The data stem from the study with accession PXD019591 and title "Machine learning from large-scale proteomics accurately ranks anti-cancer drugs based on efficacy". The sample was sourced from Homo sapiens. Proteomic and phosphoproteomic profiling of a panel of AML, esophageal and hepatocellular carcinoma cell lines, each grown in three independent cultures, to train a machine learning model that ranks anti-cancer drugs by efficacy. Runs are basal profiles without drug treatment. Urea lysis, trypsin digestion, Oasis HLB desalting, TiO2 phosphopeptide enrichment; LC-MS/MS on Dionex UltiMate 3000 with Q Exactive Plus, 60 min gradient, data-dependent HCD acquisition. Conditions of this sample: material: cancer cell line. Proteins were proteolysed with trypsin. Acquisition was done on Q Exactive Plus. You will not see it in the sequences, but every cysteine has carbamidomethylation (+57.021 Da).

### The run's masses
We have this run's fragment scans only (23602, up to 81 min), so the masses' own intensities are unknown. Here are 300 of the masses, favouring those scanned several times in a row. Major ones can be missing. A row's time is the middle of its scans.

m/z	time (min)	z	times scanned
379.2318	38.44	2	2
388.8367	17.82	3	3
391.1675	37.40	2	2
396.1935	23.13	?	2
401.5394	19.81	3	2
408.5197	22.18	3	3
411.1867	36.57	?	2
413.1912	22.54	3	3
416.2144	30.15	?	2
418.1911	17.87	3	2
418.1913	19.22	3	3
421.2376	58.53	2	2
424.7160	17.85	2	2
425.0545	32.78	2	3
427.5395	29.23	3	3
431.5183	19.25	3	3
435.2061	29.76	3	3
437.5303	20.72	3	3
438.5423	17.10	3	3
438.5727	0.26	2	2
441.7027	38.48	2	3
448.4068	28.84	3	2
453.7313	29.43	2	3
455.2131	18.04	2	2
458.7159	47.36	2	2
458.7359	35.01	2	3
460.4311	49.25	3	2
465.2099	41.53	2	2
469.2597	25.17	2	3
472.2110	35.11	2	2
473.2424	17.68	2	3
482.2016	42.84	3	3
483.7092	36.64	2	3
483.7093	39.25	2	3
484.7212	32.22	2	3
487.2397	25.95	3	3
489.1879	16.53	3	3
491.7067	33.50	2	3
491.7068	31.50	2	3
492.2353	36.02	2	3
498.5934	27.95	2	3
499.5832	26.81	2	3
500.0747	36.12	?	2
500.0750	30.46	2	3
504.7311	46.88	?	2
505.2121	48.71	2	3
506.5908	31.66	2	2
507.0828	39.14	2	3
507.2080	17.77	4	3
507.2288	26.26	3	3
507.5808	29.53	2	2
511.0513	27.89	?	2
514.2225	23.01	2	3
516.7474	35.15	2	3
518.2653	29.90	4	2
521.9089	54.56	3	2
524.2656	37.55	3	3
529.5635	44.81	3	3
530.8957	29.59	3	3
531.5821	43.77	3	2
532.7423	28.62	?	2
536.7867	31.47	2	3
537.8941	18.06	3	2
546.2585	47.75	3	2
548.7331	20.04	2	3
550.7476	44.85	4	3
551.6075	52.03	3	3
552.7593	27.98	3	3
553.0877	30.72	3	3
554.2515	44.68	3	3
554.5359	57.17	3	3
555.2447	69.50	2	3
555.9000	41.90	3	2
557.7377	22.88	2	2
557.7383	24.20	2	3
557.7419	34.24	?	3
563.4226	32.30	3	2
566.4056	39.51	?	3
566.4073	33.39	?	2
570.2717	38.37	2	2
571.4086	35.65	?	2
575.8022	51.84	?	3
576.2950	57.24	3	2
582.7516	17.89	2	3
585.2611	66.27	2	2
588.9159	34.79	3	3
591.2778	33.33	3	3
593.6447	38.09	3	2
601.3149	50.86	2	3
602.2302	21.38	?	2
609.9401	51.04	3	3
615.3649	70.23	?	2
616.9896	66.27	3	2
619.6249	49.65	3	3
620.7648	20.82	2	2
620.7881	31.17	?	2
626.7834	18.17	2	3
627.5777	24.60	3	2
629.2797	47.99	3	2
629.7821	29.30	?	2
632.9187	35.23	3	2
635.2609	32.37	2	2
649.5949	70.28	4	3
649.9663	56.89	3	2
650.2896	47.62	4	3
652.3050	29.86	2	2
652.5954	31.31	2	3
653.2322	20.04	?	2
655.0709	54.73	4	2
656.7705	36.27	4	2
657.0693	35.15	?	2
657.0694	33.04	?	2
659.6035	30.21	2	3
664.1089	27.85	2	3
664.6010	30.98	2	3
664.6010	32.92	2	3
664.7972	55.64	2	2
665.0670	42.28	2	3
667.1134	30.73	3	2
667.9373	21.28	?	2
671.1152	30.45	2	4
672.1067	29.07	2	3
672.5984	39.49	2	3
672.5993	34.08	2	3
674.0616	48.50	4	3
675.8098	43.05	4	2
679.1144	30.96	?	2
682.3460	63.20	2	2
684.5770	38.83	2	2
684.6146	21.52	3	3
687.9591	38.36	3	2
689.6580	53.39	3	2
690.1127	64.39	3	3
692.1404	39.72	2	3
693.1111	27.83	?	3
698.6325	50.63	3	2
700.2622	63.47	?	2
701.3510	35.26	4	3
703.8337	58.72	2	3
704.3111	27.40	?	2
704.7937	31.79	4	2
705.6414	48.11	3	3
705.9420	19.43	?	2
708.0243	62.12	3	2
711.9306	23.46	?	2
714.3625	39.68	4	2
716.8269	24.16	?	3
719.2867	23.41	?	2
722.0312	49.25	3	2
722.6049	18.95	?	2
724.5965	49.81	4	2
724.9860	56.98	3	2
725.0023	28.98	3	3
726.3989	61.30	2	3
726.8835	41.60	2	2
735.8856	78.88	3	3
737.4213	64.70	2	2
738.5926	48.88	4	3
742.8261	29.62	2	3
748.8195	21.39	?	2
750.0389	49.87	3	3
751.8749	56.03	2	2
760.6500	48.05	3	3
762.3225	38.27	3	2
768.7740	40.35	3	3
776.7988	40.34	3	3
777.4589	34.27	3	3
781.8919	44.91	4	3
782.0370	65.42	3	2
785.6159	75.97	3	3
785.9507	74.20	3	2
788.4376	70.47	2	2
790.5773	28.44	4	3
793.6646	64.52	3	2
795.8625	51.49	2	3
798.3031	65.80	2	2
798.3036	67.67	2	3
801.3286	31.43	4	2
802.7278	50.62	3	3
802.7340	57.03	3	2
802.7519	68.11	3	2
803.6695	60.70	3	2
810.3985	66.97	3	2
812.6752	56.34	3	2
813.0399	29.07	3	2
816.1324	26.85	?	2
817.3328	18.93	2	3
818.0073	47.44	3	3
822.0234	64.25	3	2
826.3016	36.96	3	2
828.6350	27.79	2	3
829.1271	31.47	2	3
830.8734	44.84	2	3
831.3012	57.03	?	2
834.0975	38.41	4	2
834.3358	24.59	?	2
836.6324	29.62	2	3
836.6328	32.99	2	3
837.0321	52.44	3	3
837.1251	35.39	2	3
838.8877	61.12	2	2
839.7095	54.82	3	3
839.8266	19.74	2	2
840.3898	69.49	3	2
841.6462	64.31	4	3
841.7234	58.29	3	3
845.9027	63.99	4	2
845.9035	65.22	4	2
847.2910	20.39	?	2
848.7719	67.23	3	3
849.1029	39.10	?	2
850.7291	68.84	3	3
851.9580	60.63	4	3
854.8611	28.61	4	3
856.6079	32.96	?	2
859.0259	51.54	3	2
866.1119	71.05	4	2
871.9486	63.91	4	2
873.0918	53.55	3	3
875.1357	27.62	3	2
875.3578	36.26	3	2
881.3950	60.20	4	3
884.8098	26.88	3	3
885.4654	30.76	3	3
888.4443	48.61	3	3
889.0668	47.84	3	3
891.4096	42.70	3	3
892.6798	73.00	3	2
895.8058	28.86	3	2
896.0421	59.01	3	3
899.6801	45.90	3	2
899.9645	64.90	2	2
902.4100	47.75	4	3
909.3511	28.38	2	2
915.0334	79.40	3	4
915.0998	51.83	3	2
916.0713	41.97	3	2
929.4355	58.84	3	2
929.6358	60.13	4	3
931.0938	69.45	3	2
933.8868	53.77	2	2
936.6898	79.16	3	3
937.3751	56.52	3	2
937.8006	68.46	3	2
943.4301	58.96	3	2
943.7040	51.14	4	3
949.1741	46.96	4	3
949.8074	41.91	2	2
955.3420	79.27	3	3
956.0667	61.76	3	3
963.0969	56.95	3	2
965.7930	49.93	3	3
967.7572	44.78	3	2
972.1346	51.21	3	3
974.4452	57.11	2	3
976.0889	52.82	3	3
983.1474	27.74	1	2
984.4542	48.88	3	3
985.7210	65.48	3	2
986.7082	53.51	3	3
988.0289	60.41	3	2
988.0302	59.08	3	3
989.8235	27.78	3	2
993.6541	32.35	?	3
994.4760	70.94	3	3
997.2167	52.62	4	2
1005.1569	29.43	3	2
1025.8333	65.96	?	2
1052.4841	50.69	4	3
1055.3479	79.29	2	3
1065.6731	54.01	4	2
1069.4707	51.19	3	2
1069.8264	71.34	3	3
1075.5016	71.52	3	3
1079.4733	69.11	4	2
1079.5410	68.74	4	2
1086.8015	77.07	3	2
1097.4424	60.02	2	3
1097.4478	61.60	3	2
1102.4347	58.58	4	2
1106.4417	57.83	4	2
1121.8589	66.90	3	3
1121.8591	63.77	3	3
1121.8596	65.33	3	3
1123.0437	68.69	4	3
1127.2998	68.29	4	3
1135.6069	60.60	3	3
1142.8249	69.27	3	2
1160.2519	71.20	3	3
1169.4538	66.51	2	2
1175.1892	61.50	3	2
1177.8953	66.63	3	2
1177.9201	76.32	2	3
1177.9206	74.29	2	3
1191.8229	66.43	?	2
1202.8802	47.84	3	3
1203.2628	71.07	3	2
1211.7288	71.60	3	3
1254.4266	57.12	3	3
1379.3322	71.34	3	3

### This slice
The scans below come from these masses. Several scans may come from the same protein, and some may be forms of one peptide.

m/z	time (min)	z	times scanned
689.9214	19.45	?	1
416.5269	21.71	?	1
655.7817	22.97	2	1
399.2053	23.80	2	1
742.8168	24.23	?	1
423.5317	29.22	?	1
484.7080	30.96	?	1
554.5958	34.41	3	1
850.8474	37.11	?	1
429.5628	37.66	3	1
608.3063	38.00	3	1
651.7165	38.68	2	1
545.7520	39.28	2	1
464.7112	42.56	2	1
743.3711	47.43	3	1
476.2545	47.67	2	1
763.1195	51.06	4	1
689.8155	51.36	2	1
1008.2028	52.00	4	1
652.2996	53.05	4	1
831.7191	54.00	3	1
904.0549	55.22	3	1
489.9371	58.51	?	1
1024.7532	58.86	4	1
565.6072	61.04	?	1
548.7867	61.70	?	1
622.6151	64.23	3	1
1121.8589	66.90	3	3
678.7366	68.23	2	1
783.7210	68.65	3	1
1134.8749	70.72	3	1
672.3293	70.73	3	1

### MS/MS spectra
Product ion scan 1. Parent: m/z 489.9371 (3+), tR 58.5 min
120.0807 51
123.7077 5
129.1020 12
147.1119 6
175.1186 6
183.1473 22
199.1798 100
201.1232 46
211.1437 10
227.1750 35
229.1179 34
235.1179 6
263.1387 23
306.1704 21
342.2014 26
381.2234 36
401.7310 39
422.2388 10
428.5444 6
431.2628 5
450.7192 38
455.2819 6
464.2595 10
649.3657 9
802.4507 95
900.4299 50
Top candidate: LLLDIPLQT(+79.97)PHK [98%]
Peaks accounted for: 129.1020 [y1-H2O] | 147.1119 [y1] | 183.1473 [IP-CO internal] | 199.1798 [a2] | 201.1232 [LD-CO internal] | 211.1437 [IP internal] | 227.1750 [b2] | 229.1179 [LD internal] | 235.1179 [PH internal] | 342.2014 [LLD internal] | 381.2234 [y3] | 401.7310 [y7-H3PO4++] | 450.7192 [y7++] | 455.2819 [b4] | 464.2595 [y4-H3PO4] | 802.4507 [y7-H3PO4] | 900.4299 [y7]

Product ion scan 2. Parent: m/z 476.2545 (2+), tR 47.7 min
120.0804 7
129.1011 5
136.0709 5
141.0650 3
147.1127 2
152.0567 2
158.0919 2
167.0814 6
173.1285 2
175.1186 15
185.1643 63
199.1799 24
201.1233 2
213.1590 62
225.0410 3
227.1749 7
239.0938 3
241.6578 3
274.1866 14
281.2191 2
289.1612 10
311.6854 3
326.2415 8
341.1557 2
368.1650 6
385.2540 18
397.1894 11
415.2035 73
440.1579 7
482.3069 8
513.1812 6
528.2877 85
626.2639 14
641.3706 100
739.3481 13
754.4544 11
Top candidate: VLIIGS(+79.97)GGR [99%]
Peaks accounted for: 158.0919 [y1-NH3] | 175.1186 [y1] | 185.1643 [a2] | 199.1799 [LI-CO internal] | 213.1590 [b2] | 227.1749 [LI internal] | 289.1612 [y3] | 326.2415 [b3] | 415.2035 [y5-H3PO4] | 513.1812 [y5] | 528.2877 [y6-H3PO4] | 626.2639 [y6] | 641.3706 [y7-H3PO4] | 739.3481 [y7] | 754.4544 [y8-H3PO4]

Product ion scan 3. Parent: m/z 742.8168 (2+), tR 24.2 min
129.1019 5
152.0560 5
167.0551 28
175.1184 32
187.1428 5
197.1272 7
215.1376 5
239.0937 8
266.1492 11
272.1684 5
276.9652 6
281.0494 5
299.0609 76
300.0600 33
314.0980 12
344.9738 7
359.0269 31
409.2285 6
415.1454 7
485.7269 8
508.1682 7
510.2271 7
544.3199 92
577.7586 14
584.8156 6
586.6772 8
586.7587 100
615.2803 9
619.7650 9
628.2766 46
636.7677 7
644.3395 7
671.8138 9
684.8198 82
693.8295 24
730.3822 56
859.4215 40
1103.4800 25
Top candidate: LTS(+79.97)DEEGEPSGKR [99%]
Peaks accounted for: 175.1184 [y1] | 187.1428 [a2] | 197.1272 [b2-H2O] | 215.1376 [b2] | 485.7269 [y9-H2O++] | 544.3199 [y5] | 586.7587 [y11-H3PO4++] | 693.8295 [p-H3PO4++] | 730.3822 [y7] | 859.4215 [y8] | 1103.4800 [y10]

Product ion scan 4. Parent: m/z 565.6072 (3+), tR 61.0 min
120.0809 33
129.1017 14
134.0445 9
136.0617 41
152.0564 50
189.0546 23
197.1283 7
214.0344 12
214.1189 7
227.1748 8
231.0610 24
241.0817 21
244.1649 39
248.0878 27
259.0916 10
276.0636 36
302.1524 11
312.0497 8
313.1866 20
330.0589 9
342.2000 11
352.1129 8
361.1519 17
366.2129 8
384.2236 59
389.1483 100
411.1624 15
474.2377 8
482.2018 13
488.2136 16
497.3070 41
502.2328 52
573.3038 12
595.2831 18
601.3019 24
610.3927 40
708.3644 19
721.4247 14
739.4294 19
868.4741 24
Top candidate: CDILVQEELLAS(+79.97)PK [99%]
Peaks accounted for: 129.1017 [y1-H2O] | 227.1748 [IL internal] | 241.0817 [EE-H2O internal] | 244.1649 [y2] | 259.0916 [EE internal] | 276.0636 [b2] | 313.1866 [y3-H3PO4] | 342.2000 [DIL internal] | 361.1519 [a3] | 384.2236 [y4-H3PO4] | 389.1483 [b3] | 411.1624 [y3] | 474.2377 [a4] | 482.2018 [y4] | 497.3070 [y5-H3PO4] | 502.2328 [b4] | 573.3038 [a5] | 595.2831 [y5] | 601.3019 [b5] | 610.3927 [y6-H3PO4] | 708.3644 [y6] | 739.4294 [y7-H3PO4] | 868.4741 [y8-H3PO4]

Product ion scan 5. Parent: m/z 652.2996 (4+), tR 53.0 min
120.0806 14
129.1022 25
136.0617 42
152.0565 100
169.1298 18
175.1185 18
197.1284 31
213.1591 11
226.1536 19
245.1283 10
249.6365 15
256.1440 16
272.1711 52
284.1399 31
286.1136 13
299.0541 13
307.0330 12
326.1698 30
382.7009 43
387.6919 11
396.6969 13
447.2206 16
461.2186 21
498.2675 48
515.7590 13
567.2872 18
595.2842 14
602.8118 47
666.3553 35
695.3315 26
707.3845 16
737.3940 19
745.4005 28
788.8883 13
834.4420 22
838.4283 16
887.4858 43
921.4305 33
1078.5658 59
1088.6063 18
Top candidate: KPSPSES(+79.97)PEPWKPFPAVS(+79.97)PEPR [55%] / KPS(+79.97)PSESPEPWKPFPAVS(+79.97)PEPR [35%] / KPSPS(+79.97)ESPEPWKPFPAVS(+79.97)PEPR [10%]
Peaks accounted for under the best match: 120.0806 [imm F] | 175.1185 [y1] | 226.1536 [b2] | 245.1283 [PF internal] | 249.6365 [y4++] | 256.1440 [PW-CO internal] | 272.1711 [y2] | 284.1399 [PW internal] | 396.6969 [b8-H3PO4++] | 461.2186 [b9-H3PO4++] | 498.2675 [y4] | 567.2872 [y5-H3PO4] | 666.3553 [y6-H3PO4] | 695.3315 [b7-H3PO4] | 737.3940 [y7-H3PO4] | 745.4005 [y13-H3PO4++] | 788.8883 [b14-H3PO4++] | 834.4420 [y8-H3PO4] | 921.4305 [b9-H3PO4] | 1078.5658 [y10-H3PO4]

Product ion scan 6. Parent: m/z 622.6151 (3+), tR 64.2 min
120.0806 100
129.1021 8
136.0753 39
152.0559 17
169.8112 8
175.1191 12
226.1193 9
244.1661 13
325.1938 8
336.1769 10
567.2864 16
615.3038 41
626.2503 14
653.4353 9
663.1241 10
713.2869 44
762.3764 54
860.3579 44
Top candidate: SGQSALYDALFSSQS(+79.97)PK [85%] / SGQSALYDALFSS(+79.97)QSPK [5%]
Peaks accounted for under the best match: 120.0806 [imm F] | 129.1021 [y1-H2O] | 136.0753 [imm Y] | 244.1661 [y2] | 615.3038 [y6-H3PO4] | 626.2503 [y5] | 713.2869 [y6] | 762.3764 [y7-H3PO4] | 860.3579 [y7]

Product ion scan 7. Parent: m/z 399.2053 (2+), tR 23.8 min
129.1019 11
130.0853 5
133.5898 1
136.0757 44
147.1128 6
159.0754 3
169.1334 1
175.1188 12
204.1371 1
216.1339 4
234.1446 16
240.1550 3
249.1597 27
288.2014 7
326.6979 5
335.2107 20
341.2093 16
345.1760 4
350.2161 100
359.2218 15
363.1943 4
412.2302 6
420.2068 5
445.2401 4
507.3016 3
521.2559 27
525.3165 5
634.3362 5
Top candidate: YITGESK [99%]
Peaks accounted for: 129.1019 [y1-H2O] | 130.0853 [y1-NH3] | 136.0757 [imm Y] | 147.1128 [y1] | 159.0754 [TG internal] | 216.1339 [y2-H2O] | 234.1446 [y2] | 249.1597 [a2] | 345.1760 [y3-H2O] | 420.2068 [y4] | 521.2559 [y5] | 634.3362 [y6]

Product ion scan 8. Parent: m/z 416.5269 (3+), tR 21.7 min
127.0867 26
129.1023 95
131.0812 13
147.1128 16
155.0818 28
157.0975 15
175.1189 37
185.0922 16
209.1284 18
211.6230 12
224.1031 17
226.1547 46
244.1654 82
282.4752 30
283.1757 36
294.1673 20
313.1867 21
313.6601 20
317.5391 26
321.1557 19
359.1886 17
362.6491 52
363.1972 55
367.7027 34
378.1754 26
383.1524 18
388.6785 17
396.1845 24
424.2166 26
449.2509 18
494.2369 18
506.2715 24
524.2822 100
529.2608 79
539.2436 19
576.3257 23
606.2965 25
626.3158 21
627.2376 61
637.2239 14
Top candidate: KPGPSGPSES(+79.97)PK [99%]
Peaks accounted for: 127.0867 [PG-CO internal] | 129.1023 [y1-H2O] | 147.1128 [y1] | 155.0818 [PG internal] | 157.0975 [y3-H3PO4++] | 185.0922 [PS internal] | 209.1284 [b2-NH3] | 226.1547 [b2] | 244.1654 [y2] | 283.1757 [b3] | 313.1867 [y3-H3PO4] | 313.6601 [y6-H3PO4++] | 362.6491 [y6++] | 396.1845 [PGPSG internal] | 449.2509 [b5-H2O] | 506.2715 [b6-H2O] | 524.2822 [b6] | 529.2608 [y5-H3PO4] | 626.3158 [y6-H3PO4] | 627.2376 [y5]

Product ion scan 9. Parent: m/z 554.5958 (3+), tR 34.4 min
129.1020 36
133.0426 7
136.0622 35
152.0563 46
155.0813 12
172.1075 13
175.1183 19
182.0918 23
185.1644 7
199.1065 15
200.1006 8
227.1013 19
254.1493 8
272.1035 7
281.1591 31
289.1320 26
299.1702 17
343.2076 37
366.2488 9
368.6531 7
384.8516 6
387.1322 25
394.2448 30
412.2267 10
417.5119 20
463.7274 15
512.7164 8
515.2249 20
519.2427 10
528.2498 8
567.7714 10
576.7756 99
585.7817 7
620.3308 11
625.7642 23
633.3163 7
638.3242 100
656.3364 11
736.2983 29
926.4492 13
Top candidate: QAVIPECKPES(+79.97)PAR [99%]
Peaks accounted for: 133.0426 [imm C(cam)] | 172.1075 [y3++] | 175.1183 [y1] | 182.0918 [b2-H2O] | 199.1065 [PE-CO internal] | 200.1006 [b2] | 227.1013 [PE internal] | 281.1591 [b3-H2O] | 289.1320 [CK internal] | 299.1702 [b3] | 343.2076 [y3] | 368.6531 [y6++] | 387.1322 [PEC internal] | 394.2448 [b4-H2O] | 412.2267 [y4-H3PO4] | 463.7274 [y8-H3PO4++] | 512.7164 [y8++] | 515.2249 [PECK internal] | 528.2498 [y9-H3PO4++] | 576.7756 [y10-H3PO4++] | 625.7642 [y10++] | 633.3163 [y11-H3PO4++] | 638.3242 [y6-H3PO4] | 736.2983 [y6] | 926.4492 [y8-H3PO4]

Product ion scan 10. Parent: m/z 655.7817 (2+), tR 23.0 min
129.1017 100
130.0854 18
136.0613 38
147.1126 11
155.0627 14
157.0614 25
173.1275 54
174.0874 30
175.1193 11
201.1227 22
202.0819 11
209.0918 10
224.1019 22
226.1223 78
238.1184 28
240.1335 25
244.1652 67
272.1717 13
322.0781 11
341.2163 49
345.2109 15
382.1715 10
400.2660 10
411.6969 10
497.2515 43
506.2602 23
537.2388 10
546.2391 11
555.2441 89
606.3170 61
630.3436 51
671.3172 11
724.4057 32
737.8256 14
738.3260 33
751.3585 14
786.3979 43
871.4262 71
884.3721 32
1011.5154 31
Top candidate: NSPQSS(+79.97)PTSTPK [75%] / NSPQS(+79.97)SPTSTPK [25%]
Peaks accounted for under the best match: 129.1017 [y1-H2O] | 130.0854 [y1-NH3] | 147.1126 [y1] | 174.0874 [a2] | 202.0819 [b2] | 244.1652 [y2] | 345.2109 [y3] | 506.2602 [y10-H3PO4++] | 546.2391 [y10-H2O++] | 555.2441 [y10++] | 630.3436 [y6] | 786.3979 [y8-H3PO4] | 884.3721 [y8] | 1011.5154 [y10-H3PO4]

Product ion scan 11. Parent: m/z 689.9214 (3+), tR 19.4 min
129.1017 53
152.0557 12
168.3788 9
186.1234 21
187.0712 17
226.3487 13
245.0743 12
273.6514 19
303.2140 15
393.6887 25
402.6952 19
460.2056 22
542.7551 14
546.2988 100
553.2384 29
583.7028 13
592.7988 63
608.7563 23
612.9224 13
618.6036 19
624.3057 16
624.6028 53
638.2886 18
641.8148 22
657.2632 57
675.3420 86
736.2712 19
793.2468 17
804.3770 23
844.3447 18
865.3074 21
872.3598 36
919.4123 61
Top candidate: KGS(+79.97)GS(+79.97)EQEGEDEEGGERK [90%]
Peaks accounted for: 129.1017 [y1-H2O] | 186.1234 [b2] | 187.0712 [EG internal] | 245.0743 [ED internal] | 273.6514 [y5++] | 303.2140 [y2] | 393.6887 [y7-H2O++] | 402.6952 [y7++] | 460.2056 [y8++] | 546.2988 [y5] | 553.2384 [y10++] | 583.7028 [b11-H3PO4++] | 608.7563 [y11-H2O++] | 657.2632 [p-H3PO4+++] | 675.3420 [y6] | 736.2712 [b7-H3PO4] | 804.3770 [y7] | 865.3074 [b8-H3PO4] | 919.4123 [y8]

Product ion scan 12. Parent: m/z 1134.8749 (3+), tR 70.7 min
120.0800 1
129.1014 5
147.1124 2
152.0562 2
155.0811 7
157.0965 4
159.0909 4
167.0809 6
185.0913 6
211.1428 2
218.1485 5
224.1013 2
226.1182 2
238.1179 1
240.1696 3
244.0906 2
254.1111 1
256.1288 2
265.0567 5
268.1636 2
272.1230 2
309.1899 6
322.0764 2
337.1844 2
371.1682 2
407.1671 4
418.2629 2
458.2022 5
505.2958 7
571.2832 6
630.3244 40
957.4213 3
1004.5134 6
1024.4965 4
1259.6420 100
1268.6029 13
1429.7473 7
Top candidate: SPSWISENPLAANENVS(+79.97)PGIPSAEEQLSSIAK [80%] / SPSWIS(+79.97)ENPLAANENVSPGIPSAEEQLSSIAK [10%]
Peaks accounted for under the best match: 129.1014 [y1-H2O] | 147.1124 [y1] | 155.0811 [PG internal] | 157.0965 [a2] | 159.0909 [imm W] | 167.0809 [b2-H2O] | 185.0913 [b2] | 211.1428 [PL internal] | 218.1485 [y2] | 238.1179 [PSA-H2O internal] | 244.0906 [EN internal] | 254.1111 [b3-H2O] | 256.1288 [PSA internal] | 265.0567 [S(+79.97)P internal] | 268.1636 [PGI internal] | 272.1230 [b3] | 322.0764 [S(+79.97)PG internal] | 371.1682 [PSW internal] | 418.2629 [y4] | 458.2022 [b4] | 505.2958 [y5] | 571.2832 [b5] | 630.3244 [y12++] | 1004.5134 [y9] | 1259.6420 [y12] | 1429.7473 [y14]

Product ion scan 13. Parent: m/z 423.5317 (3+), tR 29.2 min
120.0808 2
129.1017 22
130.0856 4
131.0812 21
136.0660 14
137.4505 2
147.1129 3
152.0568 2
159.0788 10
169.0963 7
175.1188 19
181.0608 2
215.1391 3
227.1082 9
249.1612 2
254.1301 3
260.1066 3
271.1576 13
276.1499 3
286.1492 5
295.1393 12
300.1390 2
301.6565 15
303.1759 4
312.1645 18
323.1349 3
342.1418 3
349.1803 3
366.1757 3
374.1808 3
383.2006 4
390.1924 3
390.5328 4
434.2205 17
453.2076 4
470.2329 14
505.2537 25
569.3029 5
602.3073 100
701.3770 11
Top candidate: SAS(+79.97)NKVPAMQR [80%] / S(+79.97)ASNKVPAMQR [20%]
Peaks accounted for under the best match: 131.0812 [a2] | 159.0788 [b2] | 169.0963 [PA internal] | 175.1188 [y1] | 260.1066 [MQ internal] | 286.1492 [y2-NH3] | 300.1390 [PAM internal] | 301.6565 [y5++] | 303.1759 [y2] | 342.1418 [b4-H3PO4] | 434.2205 [y3] | 470.2329 [b5-H3PO4] | 505.2537 [y4] | 569.3029 [b6-H3PO4] | 602.3073 [y5] | 701.3770 [y6]

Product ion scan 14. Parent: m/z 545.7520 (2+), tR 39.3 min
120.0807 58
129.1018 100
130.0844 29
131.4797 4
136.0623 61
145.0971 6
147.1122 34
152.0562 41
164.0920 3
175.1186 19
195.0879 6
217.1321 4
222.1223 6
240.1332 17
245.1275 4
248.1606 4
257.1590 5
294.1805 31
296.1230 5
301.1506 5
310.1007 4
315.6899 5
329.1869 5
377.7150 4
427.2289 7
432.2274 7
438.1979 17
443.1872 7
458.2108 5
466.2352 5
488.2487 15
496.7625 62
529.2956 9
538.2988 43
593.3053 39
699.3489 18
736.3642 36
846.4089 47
Top candidate: KQS(+79.97)EPFFK [98%]
Peaks accounted for: 120.0807 [imm F] | 129.1018 [y1-H2O] | 130.0844 [y1-NH3] | 147.1122 [y1] | 217.1321 [PF-CO internal] | 240.1332 [b2-NH3] | 245.1275 [PF internal] | 257.1590 [b2] | 294.1805 [y2] | 496.7625 [p-H3PO4++] | 538.2988 [y4] | 699.3489 [b6-H3PO4] | 736.3642 [y6-H3PO4] | 846.4089 [b7-H3PO4]

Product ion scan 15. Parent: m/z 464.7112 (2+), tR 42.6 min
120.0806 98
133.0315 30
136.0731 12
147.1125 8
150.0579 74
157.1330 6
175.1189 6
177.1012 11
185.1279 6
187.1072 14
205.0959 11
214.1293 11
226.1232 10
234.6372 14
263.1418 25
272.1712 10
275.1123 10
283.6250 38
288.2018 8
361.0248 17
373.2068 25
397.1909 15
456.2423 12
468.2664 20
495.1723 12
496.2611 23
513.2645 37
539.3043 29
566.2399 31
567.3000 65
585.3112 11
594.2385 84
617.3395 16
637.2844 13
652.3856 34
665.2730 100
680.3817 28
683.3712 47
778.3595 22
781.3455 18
Top candidate: FGLGT(+79.97)PEK [99%]
Peaks accounted for: 120.0806 [imm F] | 147.1125 [y1] | 177.1012 [a2] | 205.0959 [b2] | 373.2068 [y3] | 456.2423 [y4-H3PO4] | 513.2645 [y5-H3PO4] | 683.3712 [y7-H3PO4] | 781.3455 [y7]

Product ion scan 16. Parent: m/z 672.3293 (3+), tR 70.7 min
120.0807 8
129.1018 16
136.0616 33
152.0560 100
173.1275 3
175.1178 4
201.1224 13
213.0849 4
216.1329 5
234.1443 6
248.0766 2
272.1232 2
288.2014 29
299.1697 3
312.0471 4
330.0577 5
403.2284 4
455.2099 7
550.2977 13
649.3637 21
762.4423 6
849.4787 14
Top candidate: SKPDLESS(+79.97)LESLVFDLR [50%] / SKPDLES(+79.97)SLESLVFDLR [45%]
Peaks accounted for under the best match: 120.0807 [imm F] | 175.1178 [y1] | 216.1329 [b2] | 288.2014 [y2] | 403.2284 [y3] | 455.2099 [PDLE internal] | 550.2977 [y4] | 649.3637 [y5] | 762.4423 [y6] | 849.4787 [y7]

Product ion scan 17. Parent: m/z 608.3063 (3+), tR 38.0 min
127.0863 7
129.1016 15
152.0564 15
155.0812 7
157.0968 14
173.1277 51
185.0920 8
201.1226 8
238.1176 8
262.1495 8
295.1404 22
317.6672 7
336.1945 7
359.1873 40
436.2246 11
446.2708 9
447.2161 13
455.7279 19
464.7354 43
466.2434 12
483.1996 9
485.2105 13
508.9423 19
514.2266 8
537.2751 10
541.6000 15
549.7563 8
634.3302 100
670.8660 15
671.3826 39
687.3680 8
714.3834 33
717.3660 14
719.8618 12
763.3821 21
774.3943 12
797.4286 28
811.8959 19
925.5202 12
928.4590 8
Top candidate: SLPSSSQLKGS(+79.97)PQAISR [99%]
Peaks accounted for: 173.1277 [a2] | 201.1226 [b2] | 262.1495 [y2] | 336.1945 [y6++] | 446.2708 [y4] | 541.6000 [y15+++] | 670.8660 [y13-H3PO4++] | 671.3826 [y6] | 714.3834 [y14-H3PO4++] | 797.4286 [y8-H3PO4] | 811.8959 [y15++] | 925.5202 [y9-H3PO4]

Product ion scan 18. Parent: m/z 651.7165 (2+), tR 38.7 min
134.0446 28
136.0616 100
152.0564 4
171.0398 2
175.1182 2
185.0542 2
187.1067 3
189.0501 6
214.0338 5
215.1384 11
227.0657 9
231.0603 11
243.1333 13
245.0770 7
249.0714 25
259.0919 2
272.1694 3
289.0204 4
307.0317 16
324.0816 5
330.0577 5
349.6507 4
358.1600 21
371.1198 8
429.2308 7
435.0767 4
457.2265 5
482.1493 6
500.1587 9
Top candidate: IEDVGS(+79.97)DEEDD [99%]
Peaks accounted for: 134.0446 [y1] | 215.1384 [a2] | 231.0603 [y2-H2O] | 243.1333 [b2] | 249.0714 [y2] | 358.1600 [b3] | 429.2308 [a4] | 457.2265 [b4]

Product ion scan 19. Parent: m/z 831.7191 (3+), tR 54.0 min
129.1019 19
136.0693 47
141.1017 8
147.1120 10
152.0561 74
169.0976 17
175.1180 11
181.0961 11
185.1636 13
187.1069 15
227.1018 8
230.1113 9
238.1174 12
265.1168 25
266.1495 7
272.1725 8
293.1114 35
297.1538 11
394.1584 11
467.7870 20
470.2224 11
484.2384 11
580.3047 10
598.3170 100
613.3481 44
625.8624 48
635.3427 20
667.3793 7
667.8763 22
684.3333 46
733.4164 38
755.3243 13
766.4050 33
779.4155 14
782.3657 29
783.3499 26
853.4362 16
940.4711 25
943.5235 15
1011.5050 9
Top candidate: YETPSDAIEVIS(+79.97)PASSPAPPQEK [85%]
Peaks accounted for: 129.1019 [y1-H2O] | 147.1120 [y1] | 265.1168 [a2] | 266.1495 [PAP internal] | 293.1114 [b2] | 394.1584 [b3] | 484.2384 [y4-NH3] | 580.3047 [y5-H2O] | 598.3170 [y5] | 766.4050 [y7] | 853.4362 [y8] | 940.4711 [y9] | 1011.5050 [y10]

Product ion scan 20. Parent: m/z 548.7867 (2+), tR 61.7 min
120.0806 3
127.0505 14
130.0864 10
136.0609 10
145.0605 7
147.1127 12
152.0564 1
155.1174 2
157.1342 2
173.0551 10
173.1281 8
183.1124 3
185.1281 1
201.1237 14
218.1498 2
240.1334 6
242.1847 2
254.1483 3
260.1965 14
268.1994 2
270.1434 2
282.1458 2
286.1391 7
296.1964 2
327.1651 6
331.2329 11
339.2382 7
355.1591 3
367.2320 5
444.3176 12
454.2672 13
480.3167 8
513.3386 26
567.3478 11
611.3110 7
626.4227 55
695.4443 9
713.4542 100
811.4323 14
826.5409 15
Top candidate: GDLSLS(+79.97)LALK [99%]
Peaks accounted for: 130.0864 [y1-NH3] | 145.0605 [a2] | 147.1127 [y1] | 157.1342 [LA-CO internal] | 173.0551 [b2] | 173.1281 [LS-CO internal] | 183.1124 [LS-H2O internal] | 185.1281 [LA internal] | 201.1237 [LS internal] | 242.1847 [y2-H2O] | 260.1965 [y2] | 286.1391 [b3] | 331.2329 [y3] | 355.1591 [b4-H2O] | 444.3176 [y4] | 513.3386 [y5-H3PO4] | 611.3110 [y5] | 626.4227 [y6-H3PO4] | 713.4542 [y7-H3PO4] | 811.4323 [y7] | 826.5409 [y8-H3PO4]

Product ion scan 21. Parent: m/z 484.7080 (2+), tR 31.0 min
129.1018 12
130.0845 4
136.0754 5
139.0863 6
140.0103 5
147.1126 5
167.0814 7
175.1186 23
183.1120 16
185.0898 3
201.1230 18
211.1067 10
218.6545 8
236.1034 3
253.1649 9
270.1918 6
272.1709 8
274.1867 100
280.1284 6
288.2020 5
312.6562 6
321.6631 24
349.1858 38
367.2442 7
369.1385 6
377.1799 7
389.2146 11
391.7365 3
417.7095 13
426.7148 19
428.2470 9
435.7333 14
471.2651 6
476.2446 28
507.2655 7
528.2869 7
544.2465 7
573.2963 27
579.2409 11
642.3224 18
Top candidate: EVS(+79.97)PSDVR [99%]
Peaks accounted for: 167.0814 [PS-H2O internal] | 175.1186 [y1] | 185.0898 [PS internal] | 201.1230 [a2] | 211.1067 [b2-H2O] | 274.1867 [y2] | 321.6631 [y6-H3PO4++] | 389.2146 [y3] | 476.2446 [y4] | 573.2963 [y5] | 642.3224 [y6-H3PO4]

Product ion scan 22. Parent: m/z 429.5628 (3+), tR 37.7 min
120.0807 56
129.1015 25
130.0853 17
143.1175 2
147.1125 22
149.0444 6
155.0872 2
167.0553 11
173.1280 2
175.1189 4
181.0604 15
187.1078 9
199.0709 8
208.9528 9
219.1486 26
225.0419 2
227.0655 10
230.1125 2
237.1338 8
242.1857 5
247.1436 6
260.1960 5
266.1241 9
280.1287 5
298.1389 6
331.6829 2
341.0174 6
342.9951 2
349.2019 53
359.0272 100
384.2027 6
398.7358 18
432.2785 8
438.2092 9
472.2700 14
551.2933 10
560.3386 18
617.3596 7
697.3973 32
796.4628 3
Top candidate: EDVFVHQTAIK [99%]
Peaks accounted for: 120.0807 [imm F] | 129.1015 [y1-H2O] | 130.0853 [y1-NH3] | 147.1125 [y1] | 219.1486 [VF-CO internal] | 227.0655 [b2-H2O] | 230.1125 [QT internal] | 237.1338 [VH internal] | 242.1857 [y2-H2O] | 247.1436 [VF internal] | 260.1960 [y2] | 266.1241 [HQ internal] | 349.2019 [y6++] | 384.2027 [FVH internal] | 398.7358 [y7++] | 432.2785 [y4] | 438.2092 [HQTA internal] | 472.2700 [y8++] | 560.3386 [y5] | 697.3973 [y6] | 796.4628 [y7]

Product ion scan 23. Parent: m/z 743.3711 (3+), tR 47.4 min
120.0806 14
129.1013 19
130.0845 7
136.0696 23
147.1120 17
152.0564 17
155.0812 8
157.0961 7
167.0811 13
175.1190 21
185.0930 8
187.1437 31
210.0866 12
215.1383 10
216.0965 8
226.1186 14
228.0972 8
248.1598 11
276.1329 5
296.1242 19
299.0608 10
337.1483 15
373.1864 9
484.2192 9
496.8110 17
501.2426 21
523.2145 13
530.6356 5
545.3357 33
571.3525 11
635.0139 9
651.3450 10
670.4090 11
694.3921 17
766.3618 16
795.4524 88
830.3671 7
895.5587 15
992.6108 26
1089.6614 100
Top candidate: S(+79.97)TGPSEPGAFQPPPKPVIVDK [45%] / ST(+79.97)GPSEPGAFQPPPKPVIVDK [25%] / STGPS(+79.97)EPGAFQPPPKPVIVDK [15%]
Peaks accounted for under the best match: 120.0806 [imm F] | 129.1013 [y1-H2O] | 130.0845 [y1-NH3] | 147.1120 [y1] | 155.0812 [GP internal] | 157.0961 [PS-CO internal] | 167.0811 [PS-H2O internal] | 185.0930 [PS internal] | 226.1186 [QP internal] | 228.0972 [b3-H3PO4] | 276.1329 [FQ internal] | 373.1864 [FQP internal] | 496.8110 [y9++] | 501.2426 [PGAFQ internal] | 545.3357 [y10++] | 635.0139 [y18+++] | 670.4090 [y6] | 795.4524 [y15++] | 895.5587 [y8] | 992.6108 [y9] | 1089.6614 [y10]

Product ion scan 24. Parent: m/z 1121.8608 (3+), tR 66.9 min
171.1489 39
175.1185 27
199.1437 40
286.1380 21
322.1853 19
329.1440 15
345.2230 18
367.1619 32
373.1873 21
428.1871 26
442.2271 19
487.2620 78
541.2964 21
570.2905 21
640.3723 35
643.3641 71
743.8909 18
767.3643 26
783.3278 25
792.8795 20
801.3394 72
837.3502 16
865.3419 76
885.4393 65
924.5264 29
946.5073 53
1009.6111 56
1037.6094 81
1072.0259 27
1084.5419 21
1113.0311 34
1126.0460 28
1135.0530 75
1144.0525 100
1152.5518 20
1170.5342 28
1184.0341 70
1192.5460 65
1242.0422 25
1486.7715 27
Top candidate: RVVLGDGVQLPPGDYSTTPGGTLFS(+79.97)TT(+79.97)PGGTR [30%] / RVVLGDGVQLPPGDYSTTPGGTLFST(+79.97)T(+79.97)PGGTR [10%]
Peaks accounted for under the best match: 175.1185 [y1] | 286.1380 [LGD internal] | 329.1440 [GDGV internal] | 367.1619 [PPGD internal] | 487.2620 [y5] | 640.3723 [b6] | 924.5264 [b9] | 1009.6111 [a10] | 1037.6094 [b10] | 1084.5419 [b22++]

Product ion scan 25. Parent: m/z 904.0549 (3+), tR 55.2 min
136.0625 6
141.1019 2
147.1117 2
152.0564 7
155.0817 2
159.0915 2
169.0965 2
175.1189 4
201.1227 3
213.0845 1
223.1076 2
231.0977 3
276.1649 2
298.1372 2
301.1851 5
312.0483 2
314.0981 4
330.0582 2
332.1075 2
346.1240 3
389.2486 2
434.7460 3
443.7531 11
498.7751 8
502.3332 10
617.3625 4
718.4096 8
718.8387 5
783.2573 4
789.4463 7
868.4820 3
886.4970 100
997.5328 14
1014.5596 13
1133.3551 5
Top candidate: ESDMEHS(+79.97)PSATEDSLQPATDLLTR [70%] / ESDMEHSPS(+79.97)ATEDSLQPATDLLTR [10%]
Peaks accounted for under the best match: 141.1019 [PA-CO internal] | 169.0965 [PA internal] | 175.1189 [y1] | 201.1227 [SL internal] | 231.0977 [TE internal] | 276.1649 [y2] | 314.0981 [b3-H2O] | 332.1075 [b3] | 346.1240 [TED internal] | 389.2486 [y3] | 434.7460 [y8-H2O++] | 443.7531 [y8++] | 498.7751 [y9-H2O++] | 502.3332 [y4] | 617.3625 [y5] | 718.4096 [y6] | 783.2573 [b14-H2O++] | 789.4463 [y7] | 868.4820 [y8-H2O] | 886.4970 [y8] | 997.5328 [y9-NH3] | 1014.5596 [y9] | 1133.3551 [b10-H2O]

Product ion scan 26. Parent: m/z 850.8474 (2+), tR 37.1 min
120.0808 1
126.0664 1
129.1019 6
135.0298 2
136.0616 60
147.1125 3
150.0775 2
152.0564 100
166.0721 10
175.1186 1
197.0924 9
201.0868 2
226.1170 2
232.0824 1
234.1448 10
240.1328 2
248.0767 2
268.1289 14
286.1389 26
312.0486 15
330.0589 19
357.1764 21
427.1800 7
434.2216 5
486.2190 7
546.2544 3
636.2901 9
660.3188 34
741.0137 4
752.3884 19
Top candidate: (+42.01)-ATAAETSAS(+79.97)EPEAESK [40%] / (+42.01)-ATAAETS(+79.97)ASEPEAESK [30%] / (+42.01)-ATAAET(+79.97)SASEPEAESK [15%]
Peaks accounted for under the best match: 129.1019 [y1-H2O] | 147.1125 [y1] | 197.0924 [b2-H2O] | 234.1448 [y2] | 268.1289 [b3-H2O] | 286.1389 [b3] | 357.1764 [b4] | 427.1800 [EPEA internal] | 434.2216 [y4] | 486.2190 [b5] | 660.3188 [y6]

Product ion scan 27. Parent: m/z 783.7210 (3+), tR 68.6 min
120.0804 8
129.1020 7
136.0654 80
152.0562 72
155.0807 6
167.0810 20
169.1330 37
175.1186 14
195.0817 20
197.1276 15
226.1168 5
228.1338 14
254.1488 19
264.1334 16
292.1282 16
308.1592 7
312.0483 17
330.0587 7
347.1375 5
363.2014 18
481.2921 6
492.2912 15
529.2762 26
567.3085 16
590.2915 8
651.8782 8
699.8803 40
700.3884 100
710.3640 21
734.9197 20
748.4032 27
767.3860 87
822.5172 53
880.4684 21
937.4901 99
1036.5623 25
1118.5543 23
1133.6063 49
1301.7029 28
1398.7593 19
Top candidate: GAVYQAPS(+79.97)PPPAPVGLGSMAVFR [98%]
Peaks accounted for: 120.0804 [imm F] | 169.1330 [PV-CO internal] | 175.1186 [y1] | 197.1276 [PV internal] | 228.1338 [b3] | 254.1488 [PVG internal] | 264.1334 [YQ-CO internal] | 292.1282 [YQ internal] | 347.1375 [GSMA internal] | 363.2014 [PPPA internal] | 492.2912 [y4] | 567.3085 [y11++] | 590.2915 [b6] | 699.8803 [y14++] | 710.3640 [y6] | 748.4032 [y15++] | 767.3860 [y7] | 880.4684 [y8] | 937.4901 [y9] | 1036.5623 [y10] | 1118.5543 [b12-H3PO4] | 1133.6063 [y11] | 1301.7029 [y13] | 1398.7593 [y14]

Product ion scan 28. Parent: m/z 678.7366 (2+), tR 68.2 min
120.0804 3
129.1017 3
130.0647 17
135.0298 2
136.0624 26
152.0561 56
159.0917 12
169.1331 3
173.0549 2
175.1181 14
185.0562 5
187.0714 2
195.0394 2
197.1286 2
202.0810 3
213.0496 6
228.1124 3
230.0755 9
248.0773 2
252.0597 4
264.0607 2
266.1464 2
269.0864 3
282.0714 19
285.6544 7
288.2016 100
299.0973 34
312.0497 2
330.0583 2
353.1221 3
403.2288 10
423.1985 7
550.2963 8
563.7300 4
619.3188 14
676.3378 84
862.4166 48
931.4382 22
Top candidate: NDS(+79.97)WGS(+79.97)FDLR [99%]
Peaks accounted for: 120.0804 [imm F] | 159.0917 [imm W] | 175.1181 [y1] | 202.0810 [a2] | 213.0496 [b2-NH3] | 230.0755 [b2] | 288.2016 [y2] | 299.0973 [b3-H3PO4] | 403.2288 [y3] | 550.2963 [y4] | 619.3188 [y5-H3PO4] | 676.3378 [y6-H3PO4] | 862.4166 [y7-H3PO4]

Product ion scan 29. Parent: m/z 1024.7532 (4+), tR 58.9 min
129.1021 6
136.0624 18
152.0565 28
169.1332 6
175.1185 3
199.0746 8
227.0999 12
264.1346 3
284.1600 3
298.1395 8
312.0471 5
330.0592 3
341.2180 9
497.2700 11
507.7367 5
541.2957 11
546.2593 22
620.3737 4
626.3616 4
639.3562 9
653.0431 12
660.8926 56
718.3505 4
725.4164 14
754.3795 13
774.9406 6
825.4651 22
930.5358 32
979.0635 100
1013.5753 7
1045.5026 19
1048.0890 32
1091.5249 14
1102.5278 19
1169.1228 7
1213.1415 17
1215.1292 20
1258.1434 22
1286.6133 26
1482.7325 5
Top candidate: RGPLSQN(+0.98)GS(+79.97)FGPSPVSGGECSPPLTVEPPVRPLSATLNR [55%] / RGPLSQNGSFGPSPVSGGECS(+79.97)PPLTVEPPVRPLSATLNR as its M+1 isotope [5%]
Peaks accounted for under the best match: 175.1185 [y1] | 227.0999 [EP internal] | 284.1600 [SPV internal] | 639.3562 [b6] | 653.0431 [y18+++] | 660.8926 [y12++] | 725.4164 [y13++] | 754.3795 [b7] | 774.9406 [y14++] | 825.4651 [y15++] | 930.5358 [y17++] | 979.0635 [y18++] | 1013.5753 [y19-H2O++] | 1215.1292 [y23-H2O++]

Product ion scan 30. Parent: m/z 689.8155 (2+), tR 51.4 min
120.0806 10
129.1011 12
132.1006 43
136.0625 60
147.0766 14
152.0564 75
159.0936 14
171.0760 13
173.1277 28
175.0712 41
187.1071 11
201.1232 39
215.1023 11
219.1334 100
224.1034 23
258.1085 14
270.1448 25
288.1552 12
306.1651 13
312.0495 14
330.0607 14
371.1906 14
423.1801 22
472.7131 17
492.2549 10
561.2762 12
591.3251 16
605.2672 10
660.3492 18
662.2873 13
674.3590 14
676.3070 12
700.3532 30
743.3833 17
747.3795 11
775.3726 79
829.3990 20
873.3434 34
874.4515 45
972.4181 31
Top candidate: VDS(+79.97)PSHGLVTSSL [85%] / VDSPS(+79.97)HGLVTSSL [10%]
Peaks accounted for under the best match: 132.1006 [y1] | 147.0766 [SS-CO internal] | 175.0712 [SS internal] | 187.1071 [a2] | 201.1232 [y2-H2O] | 215.1023 [b2] | 219.1334 [y2] | 288.1552 [y3-H2O] | 306.1651 [y3] | 492.2549 [PSHGL internal] | 591.3251 [PSHGLV internal] | 605.2672 [b6-H3PO4] | 662.2873 [b7-H3PO4] | 775.3726 [b8-H3PO4] | 873.3434 [b8] | 972.4181 [b9]

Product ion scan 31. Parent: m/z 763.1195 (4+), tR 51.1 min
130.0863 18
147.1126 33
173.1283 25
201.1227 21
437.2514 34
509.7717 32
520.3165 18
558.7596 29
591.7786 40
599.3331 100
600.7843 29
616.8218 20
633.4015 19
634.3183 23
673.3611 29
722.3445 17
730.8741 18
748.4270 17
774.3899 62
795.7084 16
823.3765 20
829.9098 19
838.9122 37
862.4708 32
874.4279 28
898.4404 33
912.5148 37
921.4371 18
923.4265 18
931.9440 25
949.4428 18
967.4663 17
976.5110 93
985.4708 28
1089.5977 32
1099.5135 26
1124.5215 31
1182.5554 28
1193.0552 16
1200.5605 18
Top candidate: LGIAVIHGEAQDAESDLVDGRHS(+79.97)PPMVR [90%]
Peaks accounted for: 509.7717 [y9-H3PO4++] | 558.7596 [y9++] | 599.3331 [y5] | 616.8218 [y11-H3PO4++] | 673.3611 [y12-H3PO4++] | 722.3445 [y12++] | 730.8741 [y13-H3PO4++] | 774.3899 [y14-H3PO4++] | 823.3765 [y14++] | 838.9122 [y15-H3PO4++] | 874.4279 [y16-H3PO4++] | 923.4265 [y16++] | 931.9440 [y17-H3PO4++] | 967.4663 [b19++] | 1089.5977 [b11] | 1124.5215 [y21-H3PO4++] | 1193.0552 [y22-H3PO4++]

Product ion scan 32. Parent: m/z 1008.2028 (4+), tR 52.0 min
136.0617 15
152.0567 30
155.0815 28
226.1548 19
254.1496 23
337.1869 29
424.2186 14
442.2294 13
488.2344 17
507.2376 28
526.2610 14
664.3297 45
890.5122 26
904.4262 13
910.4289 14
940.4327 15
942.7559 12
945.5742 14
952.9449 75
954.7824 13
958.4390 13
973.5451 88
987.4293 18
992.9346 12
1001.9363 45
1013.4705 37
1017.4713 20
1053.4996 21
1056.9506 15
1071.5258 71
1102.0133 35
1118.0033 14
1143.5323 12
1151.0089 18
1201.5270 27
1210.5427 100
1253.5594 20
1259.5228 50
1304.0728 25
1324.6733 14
Top candidate: T(+79.97)PPRDLPTIPGVTSPSSDEPPMEASQSHLRNS(+79.97)PEDK [40%] / T(+79.97)PPRDLPTIPGVTSPSSDEPPMEASQS(+79.97)HLRNSPEDK [10%] / T(+79.97)PPRDLPTIPGVTSPSSDEPPMEAS(+79.97)QSHLRNSPEDK [5%]
Peaks accounted for under the best match: 155.0815 [PG internal] | 254.1496 [PGV internal] | 442.2294 [PGVTS internal] | 488.2344 [y4] | 904.4262 [y16-H3PO4++] | 940.4327 [b8-H2O] | 952.9449 [y17-H3PO4++] | 958.4390 [b8] | 973.5451 [b9-H3PO4] | 992.9346 [y17-H2O++] | 1001.9363 [y17++] | 1017.4713 [y18-H3PO4++] | 1053.4996 [b9-H2O] | 1071.5258 [b9] | 1210.5427 [y22-H3PO4++] | 1259.5228 [y22++] | 1324.6733 [b12]

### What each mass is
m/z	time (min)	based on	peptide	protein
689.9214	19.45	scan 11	KGS(+79.97)GS(+79.97)EQEGEDEEGGERK	CTR9
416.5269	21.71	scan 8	KPGPSGPSES(+79.97)PK	CHAMP1
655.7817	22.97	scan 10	NSPQSS(+79.97)PTSTPK (site uncertain)	IVNS1ABP
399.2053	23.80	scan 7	YITGESK	HSP90AB1 (or a close relative)
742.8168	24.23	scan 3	LTS(+79.97)DEEGEPSGKR	LEO1
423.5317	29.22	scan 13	SAS(+79.97)NKVPAMQR (site uncertain)	ZFPM2
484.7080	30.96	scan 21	EVS(+79.97)PSDVR	AHCTF1
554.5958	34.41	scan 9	QAVIPECKPES(+79.97)PAR	RCOR2
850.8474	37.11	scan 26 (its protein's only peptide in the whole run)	(+42.01)-ATAAETSAS(+79.97)EPEAESK (site uncertain)	SART3 (rests on one peptide)
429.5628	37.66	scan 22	EDVFVHQTAIK	YBX1 (or a close relative)
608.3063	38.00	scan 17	SLPSSSQLKGS(+79.97)PQAISR	AHCTF1
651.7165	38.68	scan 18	IEDVGS(+79.97)DEEDD	HSP90AB1 (or a close relative)
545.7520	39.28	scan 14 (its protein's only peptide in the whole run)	KQS(+79.97)EPFFK	G6PD (rests on one peptide)
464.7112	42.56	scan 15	FGLGT(+79.97)PEK	CARMIL1
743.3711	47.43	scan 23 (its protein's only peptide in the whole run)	S(+79.97)TGPSEPGAFQPPPKPVIVDK (site uncertain)	MRPL19 (rests on one peptide)
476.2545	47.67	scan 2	VLIIGS(+79.97)GGR	GART
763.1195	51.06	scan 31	LGIAVIHGEAQDAESDLVDGRHS(+79.97)PPMVR	PRPSAP2
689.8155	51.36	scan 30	VDS(+79.97)PSHGLVTSSL (site uncertain)	DAXX
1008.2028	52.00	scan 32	T(+79.97)PPRDLPTIPGVTSPSSDEPPMEASQSHLRNS(+79.97)PEDK (only a guess)	EIF4EBP1, if the peptide is right
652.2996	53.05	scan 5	KPSPSES(+79.97)PEPWKPFPAVS(+79.97)PEPR (site uncertain)	CHAMP1
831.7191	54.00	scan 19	YETPSDAIEVIS(+79.97)PASSPAPPQEK	NCOR1
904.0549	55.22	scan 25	ESDMEHS(+79.97)PSATEDSLQPATDLLTR (uncertain)	ZFPM2, if the peptide is right
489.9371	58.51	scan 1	LLLDIPLQT(+79.97)PHK	RANBP2 (or a close relative)
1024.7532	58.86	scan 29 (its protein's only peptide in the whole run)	RGPLSQN(+0.98)GS(+79.97)FGPSPVSGGECSPPLTVEPPVRPLSATLNR (uncertain)	MIA3, if the peptide is right (rests on one peptide)
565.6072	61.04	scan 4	CDILVQEELLAS(+79.97)PK	CHAMP1
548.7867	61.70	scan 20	GDLSLS(+79.97)LALK	LAT2
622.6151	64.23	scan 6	SGQSALYDALFSSQS(+79.97)PK (site uncertain)	RANBP2 (or a close relative)
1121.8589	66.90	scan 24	RVVLGDGVQLPPGDYSTTPGGTLFS(+79.97)TT(+79.97)PGGTR (only a guess)	EIF4EBP1, if the peptide is right
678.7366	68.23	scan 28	NDS(+79.97)WGS(+79.97)FDLR	NUFIP2
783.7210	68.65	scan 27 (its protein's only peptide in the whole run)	GAVYQAPS(+79.97)PPPAPVGLGSMAVFR	COASY (rests on one peptide)
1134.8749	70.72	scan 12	SPSWISENPLAANENVS(+79.97)PGIPSAEEQLSSIAK (site uncertain)	ZFPM2
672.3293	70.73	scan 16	SKPDLESS(+79.97)LESLVFDLR (site uncertain)	MPHOSPH8

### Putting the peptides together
- Scans 1 and 6: 2 peptides of E3 SUMO-protein ligase RanBP2 (RANBP2, P49792). These scans cover residues 380-396 and 2145-2156 of its 3224 residues. Each could also come from a close relative.
- Scans 4, 5 and 8: 3 peptides of Chromosome alignment-maintaining phosphoprotein 1 (CHAMP1, Q96JM3). These scans cover residues 280-301, 498-509 and 592-605 of its 812 residues.
- Scans 7 and 18: 2 peptides of Heat shock protein HSP 90-beta (HSP90AB1, P08238). These scans cover residues 250-260 and 485-491 of its 724 residues. Each could also come from a close relative.
- Scans 12 and 13: 2 peptides of Zinc finger protein ZFPM2 (ZFPM2, Q8WW38). These scans cover residues 721-731 and 1075-1106 of its 1151 residues. Scan 25 may belong here too.
- Scans 17 and 21: 2 peptides of Protein ELYS (AHCTF1, Q8WYP5). These scans cover residues 1150-1166 and 1942-1949 of its 2266 residues.